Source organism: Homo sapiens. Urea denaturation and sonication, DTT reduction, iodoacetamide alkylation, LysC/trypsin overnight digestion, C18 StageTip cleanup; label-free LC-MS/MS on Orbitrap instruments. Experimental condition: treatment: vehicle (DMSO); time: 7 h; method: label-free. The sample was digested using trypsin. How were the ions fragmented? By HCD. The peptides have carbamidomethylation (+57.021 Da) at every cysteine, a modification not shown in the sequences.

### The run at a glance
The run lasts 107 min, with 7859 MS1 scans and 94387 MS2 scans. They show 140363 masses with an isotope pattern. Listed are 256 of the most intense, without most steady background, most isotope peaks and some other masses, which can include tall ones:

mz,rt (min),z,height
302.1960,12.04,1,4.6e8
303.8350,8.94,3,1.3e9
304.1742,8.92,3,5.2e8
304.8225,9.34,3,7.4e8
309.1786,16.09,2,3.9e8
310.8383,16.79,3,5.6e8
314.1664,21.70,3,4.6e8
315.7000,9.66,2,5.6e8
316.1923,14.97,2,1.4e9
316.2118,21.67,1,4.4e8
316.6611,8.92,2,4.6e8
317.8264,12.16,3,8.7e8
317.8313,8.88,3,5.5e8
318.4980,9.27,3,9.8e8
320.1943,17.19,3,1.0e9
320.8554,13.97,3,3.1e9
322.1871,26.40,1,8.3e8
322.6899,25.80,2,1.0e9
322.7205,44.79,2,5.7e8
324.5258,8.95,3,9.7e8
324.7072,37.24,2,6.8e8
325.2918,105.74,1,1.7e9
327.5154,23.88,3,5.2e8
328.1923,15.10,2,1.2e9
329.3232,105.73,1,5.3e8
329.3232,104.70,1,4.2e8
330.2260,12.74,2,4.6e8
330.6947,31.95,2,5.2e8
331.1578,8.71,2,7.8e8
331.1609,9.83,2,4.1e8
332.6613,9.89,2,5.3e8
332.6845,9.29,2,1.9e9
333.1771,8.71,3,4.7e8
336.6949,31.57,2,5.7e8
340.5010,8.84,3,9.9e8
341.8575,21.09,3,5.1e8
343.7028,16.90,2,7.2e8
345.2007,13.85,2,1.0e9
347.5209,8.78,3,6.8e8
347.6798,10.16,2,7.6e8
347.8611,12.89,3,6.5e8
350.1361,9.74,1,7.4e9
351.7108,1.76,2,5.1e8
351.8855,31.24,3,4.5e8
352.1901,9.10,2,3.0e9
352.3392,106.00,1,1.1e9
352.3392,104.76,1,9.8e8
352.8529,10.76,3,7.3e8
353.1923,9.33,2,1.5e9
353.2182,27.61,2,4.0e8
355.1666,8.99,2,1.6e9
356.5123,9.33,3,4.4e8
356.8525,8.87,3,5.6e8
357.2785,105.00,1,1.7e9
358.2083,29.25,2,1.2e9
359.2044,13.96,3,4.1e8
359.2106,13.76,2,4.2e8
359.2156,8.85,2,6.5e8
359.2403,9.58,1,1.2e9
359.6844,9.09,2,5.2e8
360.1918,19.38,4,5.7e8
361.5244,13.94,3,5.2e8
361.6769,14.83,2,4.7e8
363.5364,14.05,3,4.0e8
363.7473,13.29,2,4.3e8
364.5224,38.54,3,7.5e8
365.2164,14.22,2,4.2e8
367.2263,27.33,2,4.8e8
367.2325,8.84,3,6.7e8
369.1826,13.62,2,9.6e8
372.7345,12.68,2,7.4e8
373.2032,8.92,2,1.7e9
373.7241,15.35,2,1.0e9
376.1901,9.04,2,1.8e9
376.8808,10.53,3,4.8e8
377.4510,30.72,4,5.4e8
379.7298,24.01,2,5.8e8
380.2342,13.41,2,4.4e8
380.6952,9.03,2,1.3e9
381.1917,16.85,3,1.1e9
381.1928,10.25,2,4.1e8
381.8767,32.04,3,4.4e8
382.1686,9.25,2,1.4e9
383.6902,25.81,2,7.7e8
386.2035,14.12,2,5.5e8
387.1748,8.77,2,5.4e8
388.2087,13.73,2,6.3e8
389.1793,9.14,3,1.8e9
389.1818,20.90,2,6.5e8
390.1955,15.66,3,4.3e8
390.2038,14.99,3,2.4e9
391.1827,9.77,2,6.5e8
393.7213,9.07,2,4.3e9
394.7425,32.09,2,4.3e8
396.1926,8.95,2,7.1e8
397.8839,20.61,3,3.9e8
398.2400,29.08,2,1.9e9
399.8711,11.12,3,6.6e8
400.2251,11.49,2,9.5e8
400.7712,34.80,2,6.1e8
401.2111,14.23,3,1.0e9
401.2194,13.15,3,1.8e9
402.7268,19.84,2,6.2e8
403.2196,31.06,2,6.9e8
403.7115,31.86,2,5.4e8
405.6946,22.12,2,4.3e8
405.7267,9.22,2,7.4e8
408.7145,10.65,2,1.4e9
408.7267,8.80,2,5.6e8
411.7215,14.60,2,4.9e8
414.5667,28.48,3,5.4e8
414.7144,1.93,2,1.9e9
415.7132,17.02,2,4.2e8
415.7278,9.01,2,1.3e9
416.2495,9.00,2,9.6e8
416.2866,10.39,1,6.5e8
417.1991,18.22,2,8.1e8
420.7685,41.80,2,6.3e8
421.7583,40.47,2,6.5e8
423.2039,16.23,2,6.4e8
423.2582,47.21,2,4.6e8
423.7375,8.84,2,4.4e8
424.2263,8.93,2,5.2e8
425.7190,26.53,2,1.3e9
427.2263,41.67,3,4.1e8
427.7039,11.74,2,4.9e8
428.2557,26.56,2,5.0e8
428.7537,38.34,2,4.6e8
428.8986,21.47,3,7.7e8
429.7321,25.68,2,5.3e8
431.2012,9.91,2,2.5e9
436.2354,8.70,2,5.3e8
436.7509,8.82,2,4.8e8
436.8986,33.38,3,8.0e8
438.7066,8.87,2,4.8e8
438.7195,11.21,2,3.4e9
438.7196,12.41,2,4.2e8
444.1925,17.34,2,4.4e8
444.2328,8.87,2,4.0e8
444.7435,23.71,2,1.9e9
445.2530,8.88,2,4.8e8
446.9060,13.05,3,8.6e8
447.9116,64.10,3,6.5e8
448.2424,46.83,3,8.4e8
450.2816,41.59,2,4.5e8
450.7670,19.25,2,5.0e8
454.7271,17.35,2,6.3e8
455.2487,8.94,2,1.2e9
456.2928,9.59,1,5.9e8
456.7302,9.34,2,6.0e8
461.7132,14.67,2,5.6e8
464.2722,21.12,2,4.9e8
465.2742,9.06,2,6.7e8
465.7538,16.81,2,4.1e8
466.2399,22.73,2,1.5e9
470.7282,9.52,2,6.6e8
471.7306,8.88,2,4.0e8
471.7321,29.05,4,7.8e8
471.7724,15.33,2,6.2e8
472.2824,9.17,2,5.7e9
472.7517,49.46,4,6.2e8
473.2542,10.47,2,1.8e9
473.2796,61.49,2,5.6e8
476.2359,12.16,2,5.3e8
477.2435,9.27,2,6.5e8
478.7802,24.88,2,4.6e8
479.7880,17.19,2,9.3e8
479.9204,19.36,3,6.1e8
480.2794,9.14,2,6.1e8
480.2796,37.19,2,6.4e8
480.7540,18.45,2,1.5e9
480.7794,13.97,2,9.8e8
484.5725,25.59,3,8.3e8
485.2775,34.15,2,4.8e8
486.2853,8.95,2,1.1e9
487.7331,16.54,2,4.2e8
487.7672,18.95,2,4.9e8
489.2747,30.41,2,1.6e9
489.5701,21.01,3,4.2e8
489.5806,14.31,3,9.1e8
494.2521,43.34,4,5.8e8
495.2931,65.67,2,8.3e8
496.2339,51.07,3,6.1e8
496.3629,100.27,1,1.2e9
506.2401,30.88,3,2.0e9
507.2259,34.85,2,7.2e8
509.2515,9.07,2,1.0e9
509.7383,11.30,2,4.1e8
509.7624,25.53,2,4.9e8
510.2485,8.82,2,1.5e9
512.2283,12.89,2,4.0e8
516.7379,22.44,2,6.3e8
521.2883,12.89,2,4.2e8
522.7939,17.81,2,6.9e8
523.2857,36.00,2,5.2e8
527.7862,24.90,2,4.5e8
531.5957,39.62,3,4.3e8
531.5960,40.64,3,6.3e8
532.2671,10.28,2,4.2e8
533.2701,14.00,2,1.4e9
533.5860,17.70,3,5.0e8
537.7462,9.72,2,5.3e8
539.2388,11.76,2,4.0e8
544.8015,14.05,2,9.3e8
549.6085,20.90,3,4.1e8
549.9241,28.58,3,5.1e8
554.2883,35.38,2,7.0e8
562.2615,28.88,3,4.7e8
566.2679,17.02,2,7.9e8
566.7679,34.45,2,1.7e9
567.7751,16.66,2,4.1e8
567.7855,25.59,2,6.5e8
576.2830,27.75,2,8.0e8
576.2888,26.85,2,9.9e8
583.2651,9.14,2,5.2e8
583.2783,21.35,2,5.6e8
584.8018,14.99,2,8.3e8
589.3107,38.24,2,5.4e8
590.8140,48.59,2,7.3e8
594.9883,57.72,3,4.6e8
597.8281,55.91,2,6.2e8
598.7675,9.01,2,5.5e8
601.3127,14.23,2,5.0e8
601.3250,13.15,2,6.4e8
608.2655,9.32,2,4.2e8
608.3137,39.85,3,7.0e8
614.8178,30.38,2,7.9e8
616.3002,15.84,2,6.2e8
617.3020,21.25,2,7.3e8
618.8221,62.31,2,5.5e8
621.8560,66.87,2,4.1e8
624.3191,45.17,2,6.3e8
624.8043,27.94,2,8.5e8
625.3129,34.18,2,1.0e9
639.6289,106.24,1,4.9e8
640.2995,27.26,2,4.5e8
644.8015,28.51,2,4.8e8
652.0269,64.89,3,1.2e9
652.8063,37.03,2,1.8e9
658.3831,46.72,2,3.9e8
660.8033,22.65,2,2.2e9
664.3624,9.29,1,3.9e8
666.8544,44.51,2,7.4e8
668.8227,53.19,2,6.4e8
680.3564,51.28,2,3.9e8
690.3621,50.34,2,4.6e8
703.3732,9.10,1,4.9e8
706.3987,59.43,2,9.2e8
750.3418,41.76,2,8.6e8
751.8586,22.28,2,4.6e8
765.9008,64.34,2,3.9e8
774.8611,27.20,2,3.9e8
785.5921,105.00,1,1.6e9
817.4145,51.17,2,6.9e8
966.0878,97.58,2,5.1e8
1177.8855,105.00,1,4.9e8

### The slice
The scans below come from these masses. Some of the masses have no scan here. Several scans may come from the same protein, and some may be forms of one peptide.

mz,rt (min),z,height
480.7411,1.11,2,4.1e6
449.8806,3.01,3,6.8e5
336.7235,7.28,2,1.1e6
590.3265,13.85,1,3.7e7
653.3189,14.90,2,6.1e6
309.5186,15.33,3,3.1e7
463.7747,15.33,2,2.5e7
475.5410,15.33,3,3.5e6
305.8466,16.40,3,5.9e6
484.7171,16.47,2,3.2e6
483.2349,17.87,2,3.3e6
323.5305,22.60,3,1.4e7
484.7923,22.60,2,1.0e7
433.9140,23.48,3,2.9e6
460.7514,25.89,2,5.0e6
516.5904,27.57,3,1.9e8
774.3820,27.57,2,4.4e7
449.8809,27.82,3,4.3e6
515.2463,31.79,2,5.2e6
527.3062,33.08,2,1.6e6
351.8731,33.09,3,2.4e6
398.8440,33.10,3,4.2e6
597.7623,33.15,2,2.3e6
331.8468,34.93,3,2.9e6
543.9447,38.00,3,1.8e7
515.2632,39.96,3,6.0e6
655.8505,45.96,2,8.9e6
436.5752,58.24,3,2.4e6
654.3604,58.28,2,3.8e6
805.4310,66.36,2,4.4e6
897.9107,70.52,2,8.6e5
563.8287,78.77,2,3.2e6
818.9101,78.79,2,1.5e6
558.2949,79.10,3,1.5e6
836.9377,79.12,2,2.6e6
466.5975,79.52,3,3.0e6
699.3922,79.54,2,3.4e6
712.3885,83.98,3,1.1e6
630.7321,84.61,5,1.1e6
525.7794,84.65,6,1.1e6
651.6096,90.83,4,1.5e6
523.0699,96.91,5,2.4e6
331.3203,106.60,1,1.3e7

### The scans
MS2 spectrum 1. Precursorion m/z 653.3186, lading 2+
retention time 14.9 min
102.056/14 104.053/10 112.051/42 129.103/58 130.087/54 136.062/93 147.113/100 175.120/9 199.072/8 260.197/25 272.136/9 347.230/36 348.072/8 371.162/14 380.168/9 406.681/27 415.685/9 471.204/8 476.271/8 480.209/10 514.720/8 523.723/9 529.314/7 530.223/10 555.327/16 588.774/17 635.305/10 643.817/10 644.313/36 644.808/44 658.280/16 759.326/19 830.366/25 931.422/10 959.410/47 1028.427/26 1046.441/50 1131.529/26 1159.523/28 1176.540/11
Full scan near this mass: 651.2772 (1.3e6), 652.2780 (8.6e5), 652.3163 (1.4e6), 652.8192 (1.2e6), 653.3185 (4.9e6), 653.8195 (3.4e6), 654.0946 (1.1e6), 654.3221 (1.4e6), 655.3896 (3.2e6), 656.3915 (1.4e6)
Candidate: RDEEQTAESIK
Chance of being right: 99%
Marked peaks:
147.113: y1
260.197: y2
347.230: y3
476.271: y4
272.136: b2
530.223: b4
658.280: b5
759.326: b6
380.168: b6++
830.366: b7
415.685: b7++
959.410: b8
480.209: b8++
1046.441: b9
523.723: b9++
1159.523: b10
129.103: y1-H2O
130.087: y1-NH3
371.162: b6-H2O++
406.681: b7-H2O++
471.204: b8-H2O++
1028.427: b9-H2O
514.720: b9-H2O++
1131.529: a10
644.313: precursor-H2O++
644.808: precursor-NH3++
102.056: imm(E)

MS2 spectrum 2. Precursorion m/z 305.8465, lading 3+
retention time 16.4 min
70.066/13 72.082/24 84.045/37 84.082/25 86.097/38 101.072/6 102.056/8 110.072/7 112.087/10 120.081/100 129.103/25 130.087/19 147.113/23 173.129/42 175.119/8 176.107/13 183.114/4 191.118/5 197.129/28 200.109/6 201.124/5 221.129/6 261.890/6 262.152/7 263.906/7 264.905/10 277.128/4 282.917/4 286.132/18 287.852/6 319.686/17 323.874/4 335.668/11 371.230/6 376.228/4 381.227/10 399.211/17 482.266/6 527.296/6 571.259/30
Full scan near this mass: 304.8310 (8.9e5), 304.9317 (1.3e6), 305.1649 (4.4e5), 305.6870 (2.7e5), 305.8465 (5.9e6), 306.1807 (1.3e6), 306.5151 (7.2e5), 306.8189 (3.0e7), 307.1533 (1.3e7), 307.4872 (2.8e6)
Candidate: ARLEGELK
Chance of being right: 55%
Marked peaks:
147.113: y1
527.296: b5
129.103: y1-H2O
130.087: y1-NH3
371.230: y3-H2O
84.045: imm(E-H2O)
84.082: imm(K-NH3)
86.097: imm(L/I)
102.056: imm(E)
112.087: imm(R-NH3)

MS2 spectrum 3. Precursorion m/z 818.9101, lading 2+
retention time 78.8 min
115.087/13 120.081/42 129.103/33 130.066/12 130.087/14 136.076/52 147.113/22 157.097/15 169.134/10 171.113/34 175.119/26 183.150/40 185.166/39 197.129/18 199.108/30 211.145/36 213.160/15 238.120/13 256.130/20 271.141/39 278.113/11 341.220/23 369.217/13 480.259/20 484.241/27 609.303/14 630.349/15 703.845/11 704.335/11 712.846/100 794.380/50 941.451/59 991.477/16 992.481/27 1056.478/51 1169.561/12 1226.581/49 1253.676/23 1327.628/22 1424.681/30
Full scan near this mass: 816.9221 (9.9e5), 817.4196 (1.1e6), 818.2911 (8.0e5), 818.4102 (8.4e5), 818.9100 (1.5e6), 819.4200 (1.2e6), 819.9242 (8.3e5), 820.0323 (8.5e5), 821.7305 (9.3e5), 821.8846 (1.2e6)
Candidate: none found

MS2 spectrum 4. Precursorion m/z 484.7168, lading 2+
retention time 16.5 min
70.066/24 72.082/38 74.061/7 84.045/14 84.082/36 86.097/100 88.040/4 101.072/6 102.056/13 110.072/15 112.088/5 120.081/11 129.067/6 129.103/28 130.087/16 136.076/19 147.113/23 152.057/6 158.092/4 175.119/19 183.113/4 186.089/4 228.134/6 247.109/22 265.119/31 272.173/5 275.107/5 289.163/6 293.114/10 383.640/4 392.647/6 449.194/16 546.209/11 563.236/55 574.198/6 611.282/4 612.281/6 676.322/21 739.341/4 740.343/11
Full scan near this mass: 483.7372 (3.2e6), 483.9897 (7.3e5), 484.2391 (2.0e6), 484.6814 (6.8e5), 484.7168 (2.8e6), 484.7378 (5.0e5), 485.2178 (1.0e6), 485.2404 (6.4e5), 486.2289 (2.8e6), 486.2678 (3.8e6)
Candidate: EYINCNR
Chance of being right: 99%
Marked peaks:
175.119: y1
289.163: y2
449.194: y3
563.236: y4
676.322: y5
293.114: b2
158.092: y1-NH3
546.209: y4-NH3
102.056: a1
265.119: a2
228.134: internal IN
84.045: imm(E-H2O)
86.097: imm(L/I)
112.088: imm(R-NH3)
136.076: imm(Y)

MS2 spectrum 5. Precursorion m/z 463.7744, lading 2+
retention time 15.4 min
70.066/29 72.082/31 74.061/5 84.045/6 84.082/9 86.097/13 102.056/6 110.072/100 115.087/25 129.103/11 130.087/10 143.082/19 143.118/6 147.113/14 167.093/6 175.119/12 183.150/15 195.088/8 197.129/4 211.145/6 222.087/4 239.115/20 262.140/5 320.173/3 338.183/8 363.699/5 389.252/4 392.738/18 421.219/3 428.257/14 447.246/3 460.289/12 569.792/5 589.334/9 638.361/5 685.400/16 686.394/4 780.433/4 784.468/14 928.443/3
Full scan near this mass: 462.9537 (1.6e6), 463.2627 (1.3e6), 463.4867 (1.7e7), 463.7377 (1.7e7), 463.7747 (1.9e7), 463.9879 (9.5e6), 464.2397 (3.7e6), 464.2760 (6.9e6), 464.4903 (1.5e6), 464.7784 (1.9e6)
Candidate: AAVGRPLDK
Chance of being right: 99%
Marked peaks:
147.113: y1
262.140: y2
685.400: y6
784.468: y7
392.738: y7++
428.257: y8++
143.082: b2
780.433: b8
129.103: y1-H2O
130.087: y1-NH3
115.087: a2
183.150: internal PL-CO
211.145: internal PL
70.066: imm(P)
72.082: imm(V)
84.082: imm(K-NH3)
86.097: imm(L/I)
Looks chimeric with: THVTHHPISDHEATLR/4 at m/z 463.49, with y1 175.119, b2 239.115, b3 338.183, y3 389.252, y4 460.289, y5 589.334, y8 928.443

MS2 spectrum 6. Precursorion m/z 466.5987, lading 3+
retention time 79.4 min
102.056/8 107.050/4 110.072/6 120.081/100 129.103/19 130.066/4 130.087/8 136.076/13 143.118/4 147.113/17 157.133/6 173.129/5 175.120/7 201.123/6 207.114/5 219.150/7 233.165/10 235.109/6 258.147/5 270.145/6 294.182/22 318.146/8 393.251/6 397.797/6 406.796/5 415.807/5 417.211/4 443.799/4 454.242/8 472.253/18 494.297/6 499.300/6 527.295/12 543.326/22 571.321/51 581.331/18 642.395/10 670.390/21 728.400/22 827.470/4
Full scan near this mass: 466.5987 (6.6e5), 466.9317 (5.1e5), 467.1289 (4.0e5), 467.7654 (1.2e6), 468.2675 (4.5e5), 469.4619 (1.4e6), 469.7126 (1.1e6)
Candidate: DRVTVVFSTVFK
Chance of being right: 99%
Marked peaks:
147.113: y1
294.182: y2
393.251: y3
494.297: y4
581.331: y5
728.400: y6
827.470: y7
472.253: b4
571.321: b5
670.390: b6
129.103: y1-H2O
130.087: y1-NH3
454.242: b4-H2O
543.326: a5
642.395: a6
173.129: internal VT-CO
201.123: internal VT
207.114: internal FS-CO
235.109: internal FS
120.081: imm(F)

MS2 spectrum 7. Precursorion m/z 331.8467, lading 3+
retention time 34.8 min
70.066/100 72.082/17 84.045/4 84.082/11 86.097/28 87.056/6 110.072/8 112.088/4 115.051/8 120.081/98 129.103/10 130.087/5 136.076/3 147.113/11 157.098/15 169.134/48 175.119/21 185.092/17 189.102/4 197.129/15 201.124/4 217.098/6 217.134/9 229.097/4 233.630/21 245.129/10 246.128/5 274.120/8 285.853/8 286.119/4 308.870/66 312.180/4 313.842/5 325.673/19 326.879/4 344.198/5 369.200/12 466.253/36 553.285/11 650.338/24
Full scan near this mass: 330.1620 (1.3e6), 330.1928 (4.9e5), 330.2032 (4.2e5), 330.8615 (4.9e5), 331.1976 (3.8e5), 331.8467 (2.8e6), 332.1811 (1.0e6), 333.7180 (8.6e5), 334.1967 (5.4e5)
Candidate: FPVPSPGHR
Chance of being right: 99%
Marked peaks:
175.119: y1
312.180: y2
369.200: y3
466.253: y4
233.630: y4++
553.285: y5
650.338: y6
325.673: y6++
245.129: b2
344.198: b3
217.134: a2
157.098: internal PS-CO
169.134: internal PV-CO
185.092: internal PS
197.129: internal PV
70.066: imm(P)
72.082: imm(V)
110.072: imm(H)
112.088: imm(R-NH3)
120.081: imm(F)

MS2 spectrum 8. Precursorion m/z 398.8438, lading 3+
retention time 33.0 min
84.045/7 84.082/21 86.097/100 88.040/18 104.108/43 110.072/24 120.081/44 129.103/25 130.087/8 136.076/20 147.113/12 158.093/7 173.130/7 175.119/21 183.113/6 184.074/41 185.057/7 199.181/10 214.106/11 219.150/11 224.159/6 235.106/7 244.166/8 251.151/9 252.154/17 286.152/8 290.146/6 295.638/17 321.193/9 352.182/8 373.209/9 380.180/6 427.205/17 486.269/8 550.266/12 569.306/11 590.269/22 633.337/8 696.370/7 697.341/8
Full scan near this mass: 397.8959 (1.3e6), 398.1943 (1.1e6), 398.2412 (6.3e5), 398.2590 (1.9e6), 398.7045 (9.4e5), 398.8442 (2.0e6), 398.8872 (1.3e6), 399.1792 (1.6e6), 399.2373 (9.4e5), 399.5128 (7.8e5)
Candidate: DNDFIYHDR
Chance of being right: 99%
Marked peaks:
175.119: y1
290.146: y2
427.205: y3
214.106: y3++
590.269: y4
295.638: y4++
352.182: y5++
158.093: y1-NH3
88.040: a1
86.097: imm(L/I)
110.072: imm(H)
120.081: imm(F)
136.076: imm(Y)

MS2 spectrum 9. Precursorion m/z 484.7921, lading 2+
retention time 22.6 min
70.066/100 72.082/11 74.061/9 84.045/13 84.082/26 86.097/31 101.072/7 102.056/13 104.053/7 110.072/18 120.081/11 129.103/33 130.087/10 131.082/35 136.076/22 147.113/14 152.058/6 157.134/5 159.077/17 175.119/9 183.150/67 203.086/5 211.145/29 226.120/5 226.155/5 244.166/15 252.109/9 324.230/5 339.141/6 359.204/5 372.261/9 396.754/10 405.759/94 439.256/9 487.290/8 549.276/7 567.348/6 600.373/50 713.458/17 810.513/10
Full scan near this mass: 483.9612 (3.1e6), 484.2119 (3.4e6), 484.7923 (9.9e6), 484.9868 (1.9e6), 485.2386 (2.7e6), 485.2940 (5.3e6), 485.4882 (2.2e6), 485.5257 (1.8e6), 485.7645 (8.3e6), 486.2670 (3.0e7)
Candidate: SAPILDKPK
Chance of being right: 99%
Marked peaks:
147.113: y1
244.166: y2
372.261: y3
487.290: y4
600.373: y5
713.458: y6
810.513: y7
405.759: y7++
159.077: b2
129.103: y1-H2O
130.087: y1-NH3
226.155: y2-H2O
396.754: y7-H2O++
131.082: a2
183.150: internal PI-CO
211.145: internal PI
324.230: internal PIL
439.256: internal PILD
567.348: internal PILDK
70.066: imm(P)
84.082: imm(K-NH3)
86.097: imm(L/I)

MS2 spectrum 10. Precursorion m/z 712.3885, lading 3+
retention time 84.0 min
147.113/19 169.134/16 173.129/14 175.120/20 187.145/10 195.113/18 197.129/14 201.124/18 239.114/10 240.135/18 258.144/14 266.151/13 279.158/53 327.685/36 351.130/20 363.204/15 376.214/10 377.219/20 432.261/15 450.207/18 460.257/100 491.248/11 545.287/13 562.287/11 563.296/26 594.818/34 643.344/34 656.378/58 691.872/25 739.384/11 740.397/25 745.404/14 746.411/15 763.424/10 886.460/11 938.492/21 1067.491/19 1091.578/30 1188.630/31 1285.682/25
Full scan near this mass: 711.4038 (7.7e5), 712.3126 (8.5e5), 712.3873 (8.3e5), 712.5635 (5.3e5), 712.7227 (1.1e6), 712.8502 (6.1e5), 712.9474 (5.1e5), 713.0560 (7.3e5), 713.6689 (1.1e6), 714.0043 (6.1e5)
Candidate: PVPPPPAPPPPPTFALANTEK
Chance of being right: 99%
Marked peaks:
147.113: y1
491.248: y4
562.287: y5
746.411: y7
1091.578: y10
1188.630: y11
594.818: y11++
1285.682: y12
643.344: y12++
691.872: y13++
740.397: y14++
197.129: b2
656.378: b7
258.144: y2-H2O
169.134: a2
195.113: internal PP
266.151: internal PPA
363.204: internal PPPA
460.257: internal PPPPA

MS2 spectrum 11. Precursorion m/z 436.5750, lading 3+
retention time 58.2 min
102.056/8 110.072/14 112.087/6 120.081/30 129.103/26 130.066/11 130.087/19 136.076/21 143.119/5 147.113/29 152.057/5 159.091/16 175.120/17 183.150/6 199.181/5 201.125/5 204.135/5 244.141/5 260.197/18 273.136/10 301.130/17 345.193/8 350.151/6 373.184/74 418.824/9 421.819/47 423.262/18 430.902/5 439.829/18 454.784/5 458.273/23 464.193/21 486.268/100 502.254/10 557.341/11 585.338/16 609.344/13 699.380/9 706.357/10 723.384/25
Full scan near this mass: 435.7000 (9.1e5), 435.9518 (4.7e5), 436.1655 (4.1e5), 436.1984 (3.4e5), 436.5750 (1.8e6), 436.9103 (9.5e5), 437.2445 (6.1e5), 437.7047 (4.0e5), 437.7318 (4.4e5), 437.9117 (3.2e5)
Candidate: RSELVNWYLK
Chance of being right: 99%
Marked peaks:
147.113: y1
260.197: y2
423.262: y3
609.344: y4
723.384: y5
244.141: b2
373.184: b3
486.268: b4
585.338: b5
699.380: b6
129.103: y1-H2O
130.087: y1-NH3
706.357: y5-NH3
345.193: a3
458.273: a4
557.341: a5
430.902: precursor-NH3+++
273.136: internal NW-CO
301.130: internal NW
350.151: internal WY
464.193: internal NWY
102.056: imm(E)
112.087: imm(R-NH3)
136.076: imm(Y)
159.091: imm(W)

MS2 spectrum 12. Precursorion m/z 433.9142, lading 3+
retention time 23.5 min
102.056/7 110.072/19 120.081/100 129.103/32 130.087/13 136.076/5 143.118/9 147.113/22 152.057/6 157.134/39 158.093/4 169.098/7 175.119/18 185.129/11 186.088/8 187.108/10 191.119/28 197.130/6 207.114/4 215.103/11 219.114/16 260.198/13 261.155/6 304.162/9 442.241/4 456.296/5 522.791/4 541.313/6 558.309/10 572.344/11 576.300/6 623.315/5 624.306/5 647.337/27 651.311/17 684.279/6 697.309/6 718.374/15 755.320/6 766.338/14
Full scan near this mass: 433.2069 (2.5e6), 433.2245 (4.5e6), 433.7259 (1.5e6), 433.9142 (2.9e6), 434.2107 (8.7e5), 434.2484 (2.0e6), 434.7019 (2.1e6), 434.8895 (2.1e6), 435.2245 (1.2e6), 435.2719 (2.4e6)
Candidate: ALANTEKPTLNK
Chance of being right: 90%
Marked peaks:
147.113: y1
261.155: y2
572.344: y5
522.791: y9++
558.309: y10++
185.129: b2
129.103: y1-H2O
130.087: y1-NH3
157.134: a2
102.056: imm(E)

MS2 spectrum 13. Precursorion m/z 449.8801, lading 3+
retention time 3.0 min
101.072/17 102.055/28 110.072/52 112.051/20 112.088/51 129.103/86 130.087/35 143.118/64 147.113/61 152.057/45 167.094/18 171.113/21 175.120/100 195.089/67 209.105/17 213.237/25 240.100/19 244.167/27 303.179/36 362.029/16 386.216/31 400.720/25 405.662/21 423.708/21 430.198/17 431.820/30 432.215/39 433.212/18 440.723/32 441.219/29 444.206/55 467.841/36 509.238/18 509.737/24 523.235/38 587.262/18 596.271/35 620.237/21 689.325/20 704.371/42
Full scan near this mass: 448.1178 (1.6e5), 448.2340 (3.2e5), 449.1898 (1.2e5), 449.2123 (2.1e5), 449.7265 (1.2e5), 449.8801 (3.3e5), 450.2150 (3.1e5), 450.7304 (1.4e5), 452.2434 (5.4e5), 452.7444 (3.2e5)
Candidate: RESEREEEQR
Chance of being right: 99%
Marked peaks:
175.120: y1
303.179: y2
423.708: y6++
596.271: y9++
523.235: b8++
587.262: b9++
444.206: precursor-NH3+++
101.072: imm(Q)
102.055: imm(E)
112.088: imm(R-NH3)

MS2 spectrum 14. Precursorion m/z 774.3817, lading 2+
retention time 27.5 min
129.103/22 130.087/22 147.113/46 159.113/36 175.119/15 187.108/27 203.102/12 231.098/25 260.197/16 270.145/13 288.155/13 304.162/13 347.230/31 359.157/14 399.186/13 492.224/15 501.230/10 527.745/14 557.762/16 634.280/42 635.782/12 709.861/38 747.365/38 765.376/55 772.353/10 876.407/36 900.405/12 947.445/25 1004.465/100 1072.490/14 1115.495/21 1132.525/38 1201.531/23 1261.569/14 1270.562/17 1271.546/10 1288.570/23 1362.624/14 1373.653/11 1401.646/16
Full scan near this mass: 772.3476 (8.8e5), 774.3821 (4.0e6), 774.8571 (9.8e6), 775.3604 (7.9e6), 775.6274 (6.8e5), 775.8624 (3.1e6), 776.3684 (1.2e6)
Relative to scan 1, this peptide measures about 242.13 Da heavier. Recurring here: scan 1's y1, y2 and y3. Moved by the same mass, divided by the ion's charge: scan 1's b4 to 772.353 (b6 here), b5 to 900.405 (b7 here), b6++ to 501.230 (b8++ here), b7 to 1072.490 (b9 here), b8 to 1201.531 (b10 here).
Candidate: ELRDEEQTAESIK
Chance of being right: 99%
Marked peaks:
147.113: y1
260.197: y2
347.230: y3
709.861: y12++
772.353: b6
900.405: b7
501.230: b8++
1072.490: b9
1201.531: b10
1288.570: b11
1401.646: b12
129.103: y1-H2O
130.087: y1-NH3
492.224: b8-H2O++
527.745: b9-H2O++
1270.562: b11-H2O
1271.546: b11-NH3
635.782: b11-H2O++
1373.653: a12
765.376: precursor-H2O++
359.157: internal EQT
Looks chimeric with: SVTEQGAELSNEER/2 at m/z 774.86, with y1 175.119, b2 187.108, b3 288.155, y2 304.162, y5 634.280, y6 747.365, y7 876.407, y8 947.445, y9 1004.465, y10 1132.525, y11 1261.569, y12 1362.624

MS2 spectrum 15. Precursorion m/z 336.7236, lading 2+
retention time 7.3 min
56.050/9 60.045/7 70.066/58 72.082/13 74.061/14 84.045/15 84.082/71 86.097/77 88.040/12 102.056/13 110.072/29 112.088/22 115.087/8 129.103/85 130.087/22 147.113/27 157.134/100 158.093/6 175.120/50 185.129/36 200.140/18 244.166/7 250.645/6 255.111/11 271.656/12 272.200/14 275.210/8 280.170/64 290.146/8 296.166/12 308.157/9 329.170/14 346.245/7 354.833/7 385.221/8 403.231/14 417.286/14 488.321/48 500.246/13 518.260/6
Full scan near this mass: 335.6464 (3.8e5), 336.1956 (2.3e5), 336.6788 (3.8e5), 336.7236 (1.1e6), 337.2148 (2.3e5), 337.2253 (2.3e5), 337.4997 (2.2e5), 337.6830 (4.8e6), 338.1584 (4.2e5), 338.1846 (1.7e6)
Candidate: ALAAAKK
Chance of being right: 99%
Marked peaks:
147.113: y1
275.210: y2
346.245: y3
417.286: y4
488.321: y5
185.129: b2
129.103: y1-H2O
130.087: y1-NH3
157.134: a2
84.082: imm(K-NH3)
86.097: imm(L/I)

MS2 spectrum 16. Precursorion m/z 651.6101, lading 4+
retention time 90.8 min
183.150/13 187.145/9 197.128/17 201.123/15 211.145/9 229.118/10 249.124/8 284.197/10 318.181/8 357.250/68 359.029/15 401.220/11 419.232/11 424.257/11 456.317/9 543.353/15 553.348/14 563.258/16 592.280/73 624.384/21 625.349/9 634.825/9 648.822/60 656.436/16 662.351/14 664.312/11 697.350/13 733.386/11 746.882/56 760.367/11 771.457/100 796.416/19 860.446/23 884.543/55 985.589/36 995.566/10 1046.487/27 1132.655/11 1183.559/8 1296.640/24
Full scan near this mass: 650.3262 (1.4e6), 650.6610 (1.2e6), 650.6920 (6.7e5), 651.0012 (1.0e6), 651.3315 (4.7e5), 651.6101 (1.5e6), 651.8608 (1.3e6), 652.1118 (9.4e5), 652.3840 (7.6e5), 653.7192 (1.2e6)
Candidate: RYQDTPGVEHIPVVQIDLSVPLK
Chance of being right: 99%
Marked peaks:
357.250: y3
456.317: y4
543.353: y5
656.436: y6
771.457: y7
884.543: y8
563.258: b4
664.312: b5
1046.487: b9
1183.559: b10
592.280: b10++
1296.640: b11
648.822: b11++
697.350: b12++
746.882: b13++
796.416: b14++
860.446: b15++
995.566: y9-NH3
183.150: internal IP-CO
197.128: internal PV
201.123: internal LS
211.145: internal IP
229.118: internal VE
424.257: internal PVVQ

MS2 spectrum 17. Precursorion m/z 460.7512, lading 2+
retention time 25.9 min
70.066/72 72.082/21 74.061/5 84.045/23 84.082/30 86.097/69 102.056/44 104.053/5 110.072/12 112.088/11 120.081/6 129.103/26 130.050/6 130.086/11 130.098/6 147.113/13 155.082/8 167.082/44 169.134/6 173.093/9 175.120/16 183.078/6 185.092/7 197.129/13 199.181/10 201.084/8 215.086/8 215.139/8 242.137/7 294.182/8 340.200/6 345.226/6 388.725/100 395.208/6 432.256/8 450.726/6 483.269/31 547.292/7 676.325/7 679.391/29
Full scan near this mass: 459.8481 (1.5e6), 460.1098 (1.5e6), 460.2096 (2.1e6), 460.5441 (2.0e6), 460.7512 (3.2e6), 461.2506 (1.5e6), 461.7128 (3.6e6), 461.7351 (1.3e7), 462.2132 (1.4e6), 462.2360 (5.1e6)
Candidate: GSPPVPGGPR
Chance of being right: 90%
Marked peaks:
175.120: y1
483.269: y5
242.137: y5++
679.391: y7
340.200: y7++
388.725: y8++
294.182: internal PPV
70.066: imm(P)
72.082: imm(V)
112.088: imm(R-NH3)

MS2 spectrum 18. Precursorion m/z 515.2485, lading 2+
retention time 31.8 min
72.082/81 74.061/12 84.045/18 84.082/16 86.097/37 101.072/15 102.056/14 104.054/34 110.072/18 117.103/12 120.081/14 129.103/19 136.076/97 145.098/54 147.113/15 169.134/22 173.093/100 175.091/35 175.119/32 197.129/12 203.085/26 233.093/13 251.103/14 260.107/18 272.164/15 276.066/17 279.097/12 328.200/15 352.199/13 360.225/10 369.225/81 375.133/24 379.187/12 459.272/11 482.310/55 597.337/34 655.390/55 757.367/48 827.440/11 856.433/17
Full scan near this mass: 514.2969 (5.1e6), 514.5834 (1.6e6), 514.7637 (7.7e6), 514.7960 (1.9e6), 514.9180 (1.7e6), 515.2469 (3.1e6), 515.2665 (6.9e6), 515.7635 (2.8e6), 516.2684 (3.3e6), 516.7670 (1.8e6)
Candidate: YDEYVNVK
Chance of being right: 90%
Marked peaks:
147.113: y1
360.225: y3
279.097: b2
129.103: y1-H2O
251.103: a2
72.082: imm(V)
84.045: imm(E-H2O)
84.082: imm(K-NH3)
102.056: imm(E)
136.076: imm(Y)
Looks chimeric with: TAVCDIPPR/2 at m/z 514.76, with b2 173.093, y1 175.119, y3 369.225, y4 482.310, y5 597.337, y6 757.367, y7 856.433

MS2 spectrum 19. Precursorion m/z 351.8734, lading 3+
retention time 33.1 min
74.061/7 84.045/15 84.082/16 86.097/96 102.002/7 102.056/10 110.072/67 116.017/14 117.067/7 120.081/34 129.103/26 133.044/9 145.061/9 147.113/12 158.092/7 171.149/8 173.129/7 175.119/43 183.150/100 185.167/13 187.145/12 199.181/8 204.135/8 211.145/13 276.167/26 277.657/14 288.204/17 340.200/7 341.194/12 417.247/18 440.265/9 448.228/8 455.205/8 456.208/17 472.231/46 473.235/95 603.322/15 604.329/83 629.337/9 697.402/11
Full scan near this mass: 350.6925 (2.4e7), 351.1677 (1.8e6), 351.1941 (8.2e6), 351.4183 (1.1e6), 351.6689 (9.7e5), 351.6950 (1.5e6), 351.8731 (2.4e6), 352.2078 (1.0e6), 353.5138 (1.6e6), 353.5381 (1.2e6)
Candidate: SGVLGTVVHGK
Chance of being right: 85%
Marked peaks:
147.113: y1
74.061: y1++
204.135: y2
341.194: y3
440.265: y4
697.402: y7
145.061: b2
129.103: y1-H2O
340.200: y7-H2O++
117.067: a2
84.082: imm(K-NH3)
86.097: imm(L/I)
110.072: imm(H)

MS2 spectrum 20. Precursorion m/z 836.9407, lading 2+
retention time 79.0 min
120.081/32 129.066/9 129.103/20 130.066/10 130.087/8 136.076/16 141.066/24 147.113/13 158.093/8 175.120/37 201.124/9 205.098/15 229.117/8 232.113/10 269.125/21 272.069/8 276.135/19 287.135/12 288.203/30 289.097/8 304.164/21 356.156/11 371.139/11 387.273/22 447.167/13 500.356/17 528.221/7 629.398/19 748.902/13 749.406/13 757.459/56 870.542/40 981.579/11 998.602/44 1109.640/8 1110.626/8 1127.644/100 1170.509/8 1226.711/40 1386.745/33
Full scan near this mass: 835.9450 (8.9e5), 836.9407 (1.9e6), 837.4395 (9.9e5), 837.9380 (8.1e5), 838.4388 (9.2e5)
Candidate: GTQCVEQIQELVLR
Chance of being right: 99%
Marked peaks:
175.120: y1
288.203: y2
387.273: y3
500.356: y4
629.398: y5
757.459: y6
870.542: y7
998.602: y8
1127.644: y9
1226.711: y10
1386.745: y11
287.135: b3
447.167: b4
158.093: y1-NH3
981.579: y8-NH3
1109.640: y9-H2O
1110.626: y9-NH3
748.902: y12-H2O++
141.066: b2-H2O
269.125: b3-H2O
528.221: b5-H2O
201.124: internal VE-CO
229.117: internal VE
289.097: internal QC
749.406: y12-H2O++ isotope

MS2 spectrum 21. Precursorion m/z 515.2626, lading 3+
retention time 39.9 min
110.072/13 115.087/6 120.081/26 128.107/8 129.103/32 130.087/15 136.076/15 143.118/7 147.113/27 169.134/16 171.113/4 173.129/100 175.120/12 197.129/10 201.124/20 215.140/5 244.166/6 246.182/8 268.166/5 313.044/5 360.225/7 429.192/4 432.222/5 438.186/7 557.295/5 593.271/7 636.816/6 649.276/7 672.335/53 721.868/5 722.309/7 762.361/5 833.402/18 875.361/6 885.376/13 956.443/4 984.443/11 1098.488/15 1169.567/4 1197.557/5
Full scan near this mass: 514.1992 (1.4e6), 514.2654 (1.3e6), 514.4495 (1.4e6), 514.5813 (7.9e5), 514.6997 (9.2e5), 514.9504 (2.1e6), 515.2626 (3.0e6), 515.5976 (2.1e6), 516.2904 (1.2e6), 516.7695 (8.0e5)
Candidate: TVASRYDEYVNVK
Chance of being right: 99%
Marked peaks:
147.113: y1
246.182: y2
360.225: y3
636.816: y10++
672.335: y11++
721.868: y12++
201.124: b2
129.103: y1-H2O
130.087: y1-NH3
173.129: a2
244.166: a3
143.118: internal VA-CO
171.113: internal VA
136.076: imm(Y)

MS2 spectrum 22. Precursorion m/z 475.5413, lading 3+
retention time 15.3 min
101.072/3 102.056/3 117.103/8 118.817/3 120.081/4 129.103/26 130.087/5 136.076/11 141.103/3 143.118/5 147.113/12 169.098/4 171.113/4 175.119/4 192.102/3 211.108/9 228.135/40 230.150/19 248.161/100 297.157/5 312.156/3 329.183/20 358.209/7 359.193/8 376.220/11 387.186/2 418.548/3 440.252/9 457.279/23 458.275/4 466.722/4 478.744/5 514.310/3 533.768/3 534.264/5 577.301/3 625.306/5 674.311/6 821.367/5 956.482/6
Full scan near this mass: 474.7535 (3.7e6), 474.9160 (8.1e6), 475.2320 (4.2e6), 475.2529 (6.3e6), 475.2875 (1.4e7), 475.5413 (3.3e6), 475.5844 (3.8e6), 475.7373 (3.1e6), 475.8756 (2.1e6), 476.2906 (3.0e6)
Candidate: YTEYNEPHESR
Chance of being right: 60%
Marked peaks:
175.119: y1
625.306: y5
102.056: imm(E)
136.076: imm(Y)

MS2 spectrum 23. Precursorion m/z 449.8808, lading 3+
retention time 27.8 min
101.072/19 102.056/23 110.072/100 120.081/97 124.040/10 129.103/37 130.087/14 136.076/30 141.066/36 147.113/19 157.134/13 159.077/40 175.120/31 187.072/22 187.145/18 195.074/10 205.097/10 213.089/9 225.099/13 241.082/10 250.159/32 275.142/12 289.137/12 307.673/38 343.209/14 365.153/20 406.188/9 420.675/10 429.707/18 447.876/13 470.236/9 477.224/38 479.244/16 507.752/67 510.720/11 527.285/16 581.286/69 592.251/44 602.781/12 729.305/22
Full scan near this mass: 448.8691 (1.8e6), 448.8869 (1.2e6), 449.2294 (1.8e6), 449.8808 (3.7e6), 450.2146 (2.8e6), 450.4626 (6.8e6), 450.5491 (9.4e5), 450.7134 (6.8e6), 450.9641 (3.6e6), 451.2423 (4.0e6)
Candidate: GEFGVEDDRPAR
Chance of being right: 99%
Marked peaks:
175.120: y1
343.209: y3
250.159: y4++
307.673: y5++
429.707: y7++
479.244: y8++
507.752: y9++
581.286: y10++
187.072: b2
470.236: y8-H2O++
159.077: a2
205.097: internal FG
102.056: imm(E)
120.081: imm(F)

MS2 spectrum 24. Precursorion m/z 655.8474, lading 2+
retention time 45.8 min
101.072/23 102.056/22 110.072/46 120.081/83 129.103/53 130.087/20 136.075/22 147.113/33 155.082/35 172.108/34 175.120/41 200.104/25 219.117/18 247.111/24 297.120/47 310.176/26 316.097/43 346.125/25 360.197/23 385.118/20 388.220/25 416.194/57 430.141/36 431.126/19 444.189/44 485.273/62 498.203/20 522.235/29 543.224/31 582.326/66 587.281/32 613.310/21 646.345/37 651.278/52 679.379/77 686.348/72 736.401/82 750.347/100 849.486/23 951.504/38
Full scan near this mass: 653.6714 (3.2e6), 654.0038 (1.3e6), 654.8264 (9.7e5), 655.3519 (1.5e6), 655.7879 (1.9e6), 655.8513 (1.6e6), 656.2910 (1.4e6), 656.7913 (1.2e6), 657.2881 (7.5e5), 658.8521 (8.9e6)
Candidate: QAGGFLGPPPPSGK at M+1
Chance of being right: 90%
Marked peaks:
147.113: y1
388.220: y4
485.273: y5
582.326: y6
679.379: y7
736.401: y8
849.486: y9
200.104: b2
129.103: y1-H2O
130.087: y1-NH3
297.120: b4-NH3
444.189: b5-NH3
613.310: b7-H2O
101.072: a1
172.108: a2
646.345: precursor-H2O++
155.082: internal GP
120.081: imm(F)

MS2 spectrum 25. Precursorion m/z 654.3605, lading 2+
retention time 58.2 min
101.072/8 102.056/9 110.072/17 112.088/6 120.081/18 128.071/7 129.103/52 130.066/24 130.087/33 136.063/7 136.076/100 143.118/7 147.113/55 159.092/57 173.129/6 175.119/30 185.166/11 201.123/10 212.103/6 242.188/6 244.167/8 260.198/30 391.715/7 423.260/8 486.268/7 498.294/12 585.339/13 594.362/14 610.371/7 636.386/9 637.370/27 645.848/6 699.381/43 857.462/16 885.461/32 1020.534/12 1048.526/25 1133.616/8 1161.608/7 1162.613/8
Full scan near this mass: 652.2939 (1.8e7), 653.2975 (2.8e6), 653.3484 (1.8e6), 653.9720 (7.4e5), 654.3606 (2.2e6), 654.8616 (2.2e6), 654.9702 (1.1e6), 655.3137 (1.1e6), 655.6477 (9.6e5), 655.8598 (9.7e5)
The same neutral mass as scan 11, at another charge and at about the same time. The peaks in common include that scan's b4, b5, b6, y1, y2 and y3.
Candidate: RSELVNWYLK
Chance of being right: 99%
Marked peaks:
147.113: y1
260.198: y2
423.260: y3
486.268: b4
585.339: b5
699.381: b6
885.461: b7
1048.526: b8
1161.608: b9
129.103: y1-H2O
130.087: y1-NH3
242.188: y2-H2O
857.462: a7
1020.534: a8
1133.616: a9
645.848: precursor-NH3++
102.056: imm(E)
112.088: imm(R-NH3)
136.076: imm(Y)
159.092: imm(W)
1162.613: b9 isotope

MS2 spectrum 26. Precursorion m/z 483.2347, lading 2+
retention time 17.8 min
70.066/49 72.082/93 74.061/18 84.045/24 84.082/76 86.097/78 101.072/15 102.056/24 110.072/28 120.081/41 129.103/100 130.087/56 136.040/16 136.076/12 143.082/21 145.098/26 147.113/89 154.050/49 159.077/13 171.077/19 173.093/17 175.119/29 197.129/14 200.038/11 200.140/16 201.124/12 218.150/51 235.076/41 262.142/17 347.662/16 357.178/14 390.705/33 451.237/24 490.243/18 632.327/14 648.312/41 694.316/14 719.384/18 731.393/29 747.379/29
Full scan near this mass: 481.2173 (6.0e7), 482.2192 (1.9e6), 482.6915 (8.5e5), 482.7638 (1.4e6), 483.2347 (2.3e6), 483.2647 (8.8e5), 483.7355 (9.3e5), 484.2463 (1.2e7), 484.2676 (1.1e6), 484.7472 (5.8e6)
Candidate: SM[Oxidation]VEQLDK
Chance of being right: 99%
Marked peaks:
147.113: y1
262.142: y2
632.327: y5
731.393: y6
235.076: b2
129.103: y1-H2O
130.087: y1-NH3
171.077: b2-CH4SO
451.237: precursor-CH4SO++
357.178: internal VEQ
72.082: imm(V)
84.045: imm(E-H2O)
84.082: imm(K-NH3)
86.097: imm(L/I)
101.072: imm(Q)
102.056: imm(E)

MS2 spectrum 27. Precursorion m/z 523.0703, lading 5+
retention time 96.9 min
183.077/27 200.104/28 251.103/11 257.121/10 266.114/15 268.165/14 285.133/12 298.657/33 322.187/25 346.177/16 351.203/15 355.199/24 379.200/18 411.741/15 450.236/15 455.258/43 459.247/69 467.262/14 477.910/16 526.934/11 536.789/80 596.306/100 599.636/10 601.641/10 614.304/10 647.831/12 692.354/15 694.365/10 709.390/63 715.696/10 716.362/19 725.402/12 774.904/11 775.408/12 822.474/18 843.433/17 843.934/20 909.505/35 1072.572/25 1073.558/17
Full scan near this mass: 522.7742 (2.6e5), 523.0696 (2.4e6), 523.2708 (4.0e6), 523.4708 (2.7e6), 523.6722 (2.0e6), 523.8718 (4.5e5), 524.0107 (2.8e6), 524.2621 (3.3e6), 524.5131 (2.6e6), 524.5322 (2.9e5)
Candidate: AQGPLAM[Oxidation]LQHFDTIYSILHHFR
Chance of being right: 99%
Marked peaks:
322.187: y2
459.247: y3
596.306: y4
298.657: y4++
709.390: y5
355.199: y5++
822.474: y6
411.741: y6++
909.505: y7
455.258: y7++
1072.572: y8
536.789: y8++
774.904: y12++
843.433: y13++
715.696: y17+++
200.104: b2
467.262: b5
183.077: b2-NH3
450.236: b5-NH3
251.103: internal YS
268.165: internal GPL
285.133: internal HF
775.408: y12++ isotope
843.934: y13++ isotope

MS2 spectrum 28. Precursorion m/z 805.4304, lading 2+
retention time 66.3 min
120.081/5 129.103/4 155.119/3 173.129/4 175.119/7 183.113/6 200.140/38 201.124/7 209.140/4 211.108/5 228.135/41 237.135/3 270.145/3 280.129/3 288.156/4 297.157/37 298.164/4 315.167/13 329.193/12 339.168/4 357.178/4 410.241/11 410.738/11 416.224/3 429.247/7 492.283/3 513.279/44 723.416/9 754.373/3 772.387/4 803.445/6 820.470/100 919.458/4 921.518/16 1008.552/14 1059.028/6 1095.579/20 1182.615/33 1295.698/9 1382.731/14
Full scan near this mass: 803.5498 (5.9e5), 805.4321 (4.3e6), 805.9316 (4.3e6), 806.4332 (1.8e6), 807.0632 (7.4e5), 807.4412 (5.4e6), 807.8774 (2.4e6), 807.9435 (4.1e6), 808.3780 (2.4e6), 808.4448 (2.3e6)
Candidate: NLSLSSSTPPLPSPGR
Chance of being right: 99%
Marked peaks:
175.119: y1
329.193: y3
416.224: y4
513.279: y5
723.416: y7
820.470: y8
410.738: y8++
921.518: y9
1008.552: y10
1095.579: y11
1182.615: y12
1295.698: y13
1382.731: y14
228.135: b2
315.167: b3
803.445: y8-NH3
211.108: b2-NH3
297.157: b3-H2O
410.241: b4-H2O
772.387: b8-H2O
200.140: a2
173.129: internal LS-CO
183.113: internal LS-H2O
201.124: internal LS
270.145: internal SLS-H2O
288.156: internal SLS
339.168: internal PSPG
492.283: internal PPLPS

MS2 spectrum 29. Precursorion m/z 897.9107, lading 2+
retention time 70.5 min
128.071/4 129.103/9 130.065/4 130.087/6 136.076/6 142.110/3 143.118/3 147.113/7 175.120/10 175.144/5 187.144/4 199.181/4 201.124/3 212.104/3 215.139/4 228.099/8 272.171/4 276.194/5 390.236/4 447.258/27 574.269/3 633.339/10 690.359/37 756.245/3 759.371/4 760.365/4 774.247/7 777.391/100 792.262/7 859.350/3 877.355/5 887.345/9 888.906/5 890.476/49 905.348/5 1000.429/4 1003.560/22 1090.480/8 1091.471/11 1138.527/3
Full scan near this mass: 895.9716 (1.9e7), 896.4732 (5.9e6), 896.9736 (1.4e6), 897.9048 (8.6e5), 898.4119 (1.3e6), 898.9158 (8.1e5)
Candidate: unassigned

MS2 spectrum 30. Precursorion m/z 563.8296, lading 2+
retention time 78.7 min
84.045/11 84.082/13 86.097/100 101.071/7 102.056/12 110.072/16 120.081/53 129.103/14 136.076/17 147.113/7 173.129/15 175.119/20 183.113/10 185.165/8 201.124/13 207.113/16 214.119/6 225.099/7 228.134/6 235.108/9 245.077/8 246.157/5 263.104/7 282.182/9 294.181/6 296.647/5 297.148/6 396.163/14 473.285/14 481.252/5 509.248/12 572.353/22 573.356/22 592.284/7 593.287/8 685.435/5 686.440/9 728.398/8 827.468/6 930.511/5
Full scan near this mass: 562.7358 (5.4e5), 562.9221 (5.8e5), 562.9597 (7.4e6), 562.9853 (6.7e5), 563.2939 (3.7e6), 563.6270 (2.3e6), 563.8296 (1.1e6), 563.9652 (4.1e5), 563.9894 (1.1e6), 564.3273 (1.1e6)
Against scan 6, this peptide measures about 271.13 Da lighter. Recurring here: scan 6's y1, y2, y6 and y7. Shifted by that mass: that scan's b4 to 201.124 (b2 here).
Candidate: VTVVFSTVFK
Chance of being right: 99%
Marked peaks:
147.113: y1
294.181: y2
728.398: y6
827.468: y7
201.124: b2
129.103: y1-H2O
183.113: b2-H2O
282.182: b3-H2O
173.129: a2
84.082: imm(K-NH3)
120.081: imm(F)

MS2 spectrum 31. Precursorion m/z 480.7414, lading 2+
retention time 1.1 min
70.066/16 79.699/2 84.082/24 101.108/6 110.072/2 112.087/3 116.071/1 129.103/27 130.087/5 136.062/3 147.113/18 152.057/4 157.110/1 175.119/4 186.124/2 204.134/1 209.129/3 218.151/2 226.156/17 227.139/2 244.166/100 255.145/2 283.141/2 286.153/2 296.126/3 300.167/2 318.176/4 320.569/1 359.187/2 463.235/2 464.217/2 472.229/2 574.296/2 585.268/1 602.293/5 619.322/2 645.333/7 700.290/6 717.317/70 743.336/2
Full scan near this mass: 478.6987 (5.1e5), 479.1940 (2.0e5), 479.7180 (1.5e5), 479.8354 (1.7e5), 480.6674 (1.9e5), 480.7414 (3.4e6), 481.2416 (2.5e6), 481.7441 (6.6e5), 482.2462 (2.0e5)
Candidate: RTSQEDPK
Chance of being right: 90%
Marked peaks:
147.113: y1
244.166: y2
602.293: b5
717.317: b6
129.103: y1-H2O
130.087: y1-NH3
226.156: y2-H2O
227.139: y2-NH3
585.268: b5-NH3
700.290: b6-NH3
574.296: a5
472.229: precursor-NH3++
70.066: imm(P)
84.082: imm(K-NH3)
101.108: imm(K)
112.087: imm(R-NH3)

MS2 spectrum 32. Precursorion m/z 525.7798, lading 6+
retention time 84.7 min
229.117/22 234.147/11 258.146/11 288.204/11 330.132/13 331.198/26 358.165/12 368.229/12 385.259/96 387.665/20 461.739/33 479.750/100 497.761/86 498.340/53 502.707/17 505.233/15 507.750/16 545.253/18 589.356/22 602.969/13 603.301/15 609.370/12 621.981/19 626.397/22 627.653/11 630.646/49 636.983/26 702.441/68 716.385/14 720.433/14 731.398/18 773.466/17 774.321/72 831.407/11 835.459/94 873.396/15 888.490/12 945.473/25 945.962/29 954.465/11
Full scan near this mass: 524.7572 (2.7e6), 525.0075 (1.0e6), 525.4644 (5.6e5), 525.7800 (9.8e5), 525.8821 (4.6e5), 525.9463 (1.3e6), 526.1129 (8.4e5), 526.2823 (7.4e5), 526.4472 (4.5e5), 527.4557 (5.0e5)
Candidate: IDVHLHDALGRPHQCGTIQLDFQLPLR
Chance of being right: 90%
Marked peaks:
288.204: y2
385.259: y3
498.340: y4
626.397: y5
773.466: y6
888.490: y7
229.117: b2
731.398: b13++
602.969: b16+++
954.465: b17++
368.229: y3-NH3
609.370: y5-NH3
945.473: b17-H2O++
945.962: b17-NH3++
603.301: b16+++ isotope

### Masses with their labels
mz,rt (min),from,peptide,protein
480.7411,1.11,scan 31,RTSQEDPK,NCAPD2
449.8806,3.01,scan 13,RESEREEEQR,EPS15
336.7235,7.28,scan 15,ALAAAKK,PDCD6IP (or a close relative)
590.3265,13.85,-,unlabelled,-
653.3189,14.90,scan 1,RDEEQTAESIK,MCM6
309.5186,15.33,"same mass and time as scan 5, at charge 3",AAVGRPLDK,PDCD6IP
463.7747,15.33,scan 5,AAVGRPLDK,PDCD6IP
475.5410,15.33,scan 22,YTEYNEPHESR (uncertain),"MEF2D (or a close relative), if the peptide is right"
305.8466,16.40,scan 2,ARLEGELK (uncertain),"GCC1, if the peptide is right"
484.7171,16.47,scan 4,EYINCNR,SMARCD2
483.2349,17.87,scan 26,SM[Oxidation]VEQLDK,BCCIP
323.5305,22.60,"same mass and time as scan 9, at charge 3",SAPILDKPK,WIPF1
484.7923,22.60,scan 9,SAPILDKPK,WIPF1
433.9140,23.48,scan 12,ALANTEKPTLNK,WIPF1
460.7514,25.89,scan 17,GSPPVPGGPR,WIPF1
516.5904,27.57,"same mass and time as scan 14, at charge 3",ELRDEEQTAESIK,MCM6
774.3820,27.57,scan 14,ELRDEEQTAESIK,MCM6
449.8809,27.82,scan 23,GEFGVEDDRPAR,GCC1
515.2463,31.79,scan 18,YDEYVNVK,PDCD6IP
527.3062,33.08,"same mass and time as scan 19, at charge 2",SGVLGTVVHGK,MTCH2
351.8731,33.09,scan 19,SGVLGTVVHGK,MTCH2
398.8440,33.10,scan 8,DNDFIYHDR,PDCD6IP
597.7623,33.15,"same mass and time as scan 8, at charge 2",DNDFIYHDR,PDCD6IP
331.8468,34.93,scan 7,FPVPSPGHR,WIPF1
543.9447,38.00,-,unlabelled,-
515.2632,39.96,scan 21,TVASRYDEYVNVK,PDCD6IP
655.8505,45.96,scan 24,QAGGFLGPPPPSGK at M+1,-
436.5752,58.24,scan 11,RSELVNWYLK,MCM6
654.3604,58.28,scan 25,RSELVNWYLK,MCM6
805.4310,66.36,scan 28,NLSLSSSTPPLPSPGR,WIPF1
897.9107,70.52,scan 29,unlabelled,-
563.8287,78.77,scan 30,VTVVFSTVFK,ARPC2
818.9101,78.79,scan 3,unlabelled,-
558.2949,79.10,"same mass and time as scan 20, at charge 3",GTQCVEQIQELVLR,BCCIP
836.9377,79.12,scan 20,GTQCVEQIQELVLR,BCCIP
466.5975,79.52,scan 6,DRVTVVFSTVFK,ARPC2
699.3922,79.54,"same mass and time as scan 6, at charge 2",DRVTVVFSTVFK,ARPC2
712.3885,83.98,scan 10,PVPPPPAPPPPPTFALANTEK,WIPF1
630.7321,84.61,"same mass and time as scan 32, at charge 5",IDVHLHDALGRPHQCGTIQLDFQLPLR,TARS2
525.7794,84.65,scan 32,IDVHLHDALGRPHQCGTIQLDFQLPLR,TARS2
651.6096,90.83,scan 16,RYQDTPGVEHIPVVQIDLSVPLK,AP3D1
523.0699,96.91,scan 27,AQGPLAM[Oxidation]LQHFDTIYSILHHFR,NCAPD2
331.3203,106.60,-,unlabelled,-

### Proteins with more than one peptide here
- Scans 1, 11, 14 and 25: 3 peptides of DNA replication licensing factor MCM6 (MCM6, Q14566). These scans cover residues 314-326 and 745-754 of its 821 residues.
- Scans 5, 8, 15, 18 and 21: 5 peptides of Programmed cell death 6-interacting protein (PDCD6IP, Q8WUM4). These scans cover residues 52-60, 286-298 and 307-322 of its 868 residues. 1 of the peptides could also come from a close relative.
- Scans 6 and 30: 2 peptides of Actin-related protein 2/3 complex subunit 2 (ARPC2, O15144). These scans cover residues 159-170 of its 300 residues.
- Scans 7, 9, 10, 12, 17 and 28: 6 peptides of WAS/WASL-interacting protein family member 1 (WIPF1, O43516). These scans cover residues 2-27, 55-63, 150-158, 202-211 and 338-353 of its 503 residues.
- Scans 20 and 26: 2 peptides of BRCA2 and CDKN1A-interacting protein (BCCIP, Q9P287). These scans cover residues 138-151 and 160-167 of its 314 residues.
- Scans 27 and 31: 2 peptides of Condensin complex subunit 1 (NCAPD2, Q15021). These scans cover residues 50-71 and 905-912 of its 1401 residues.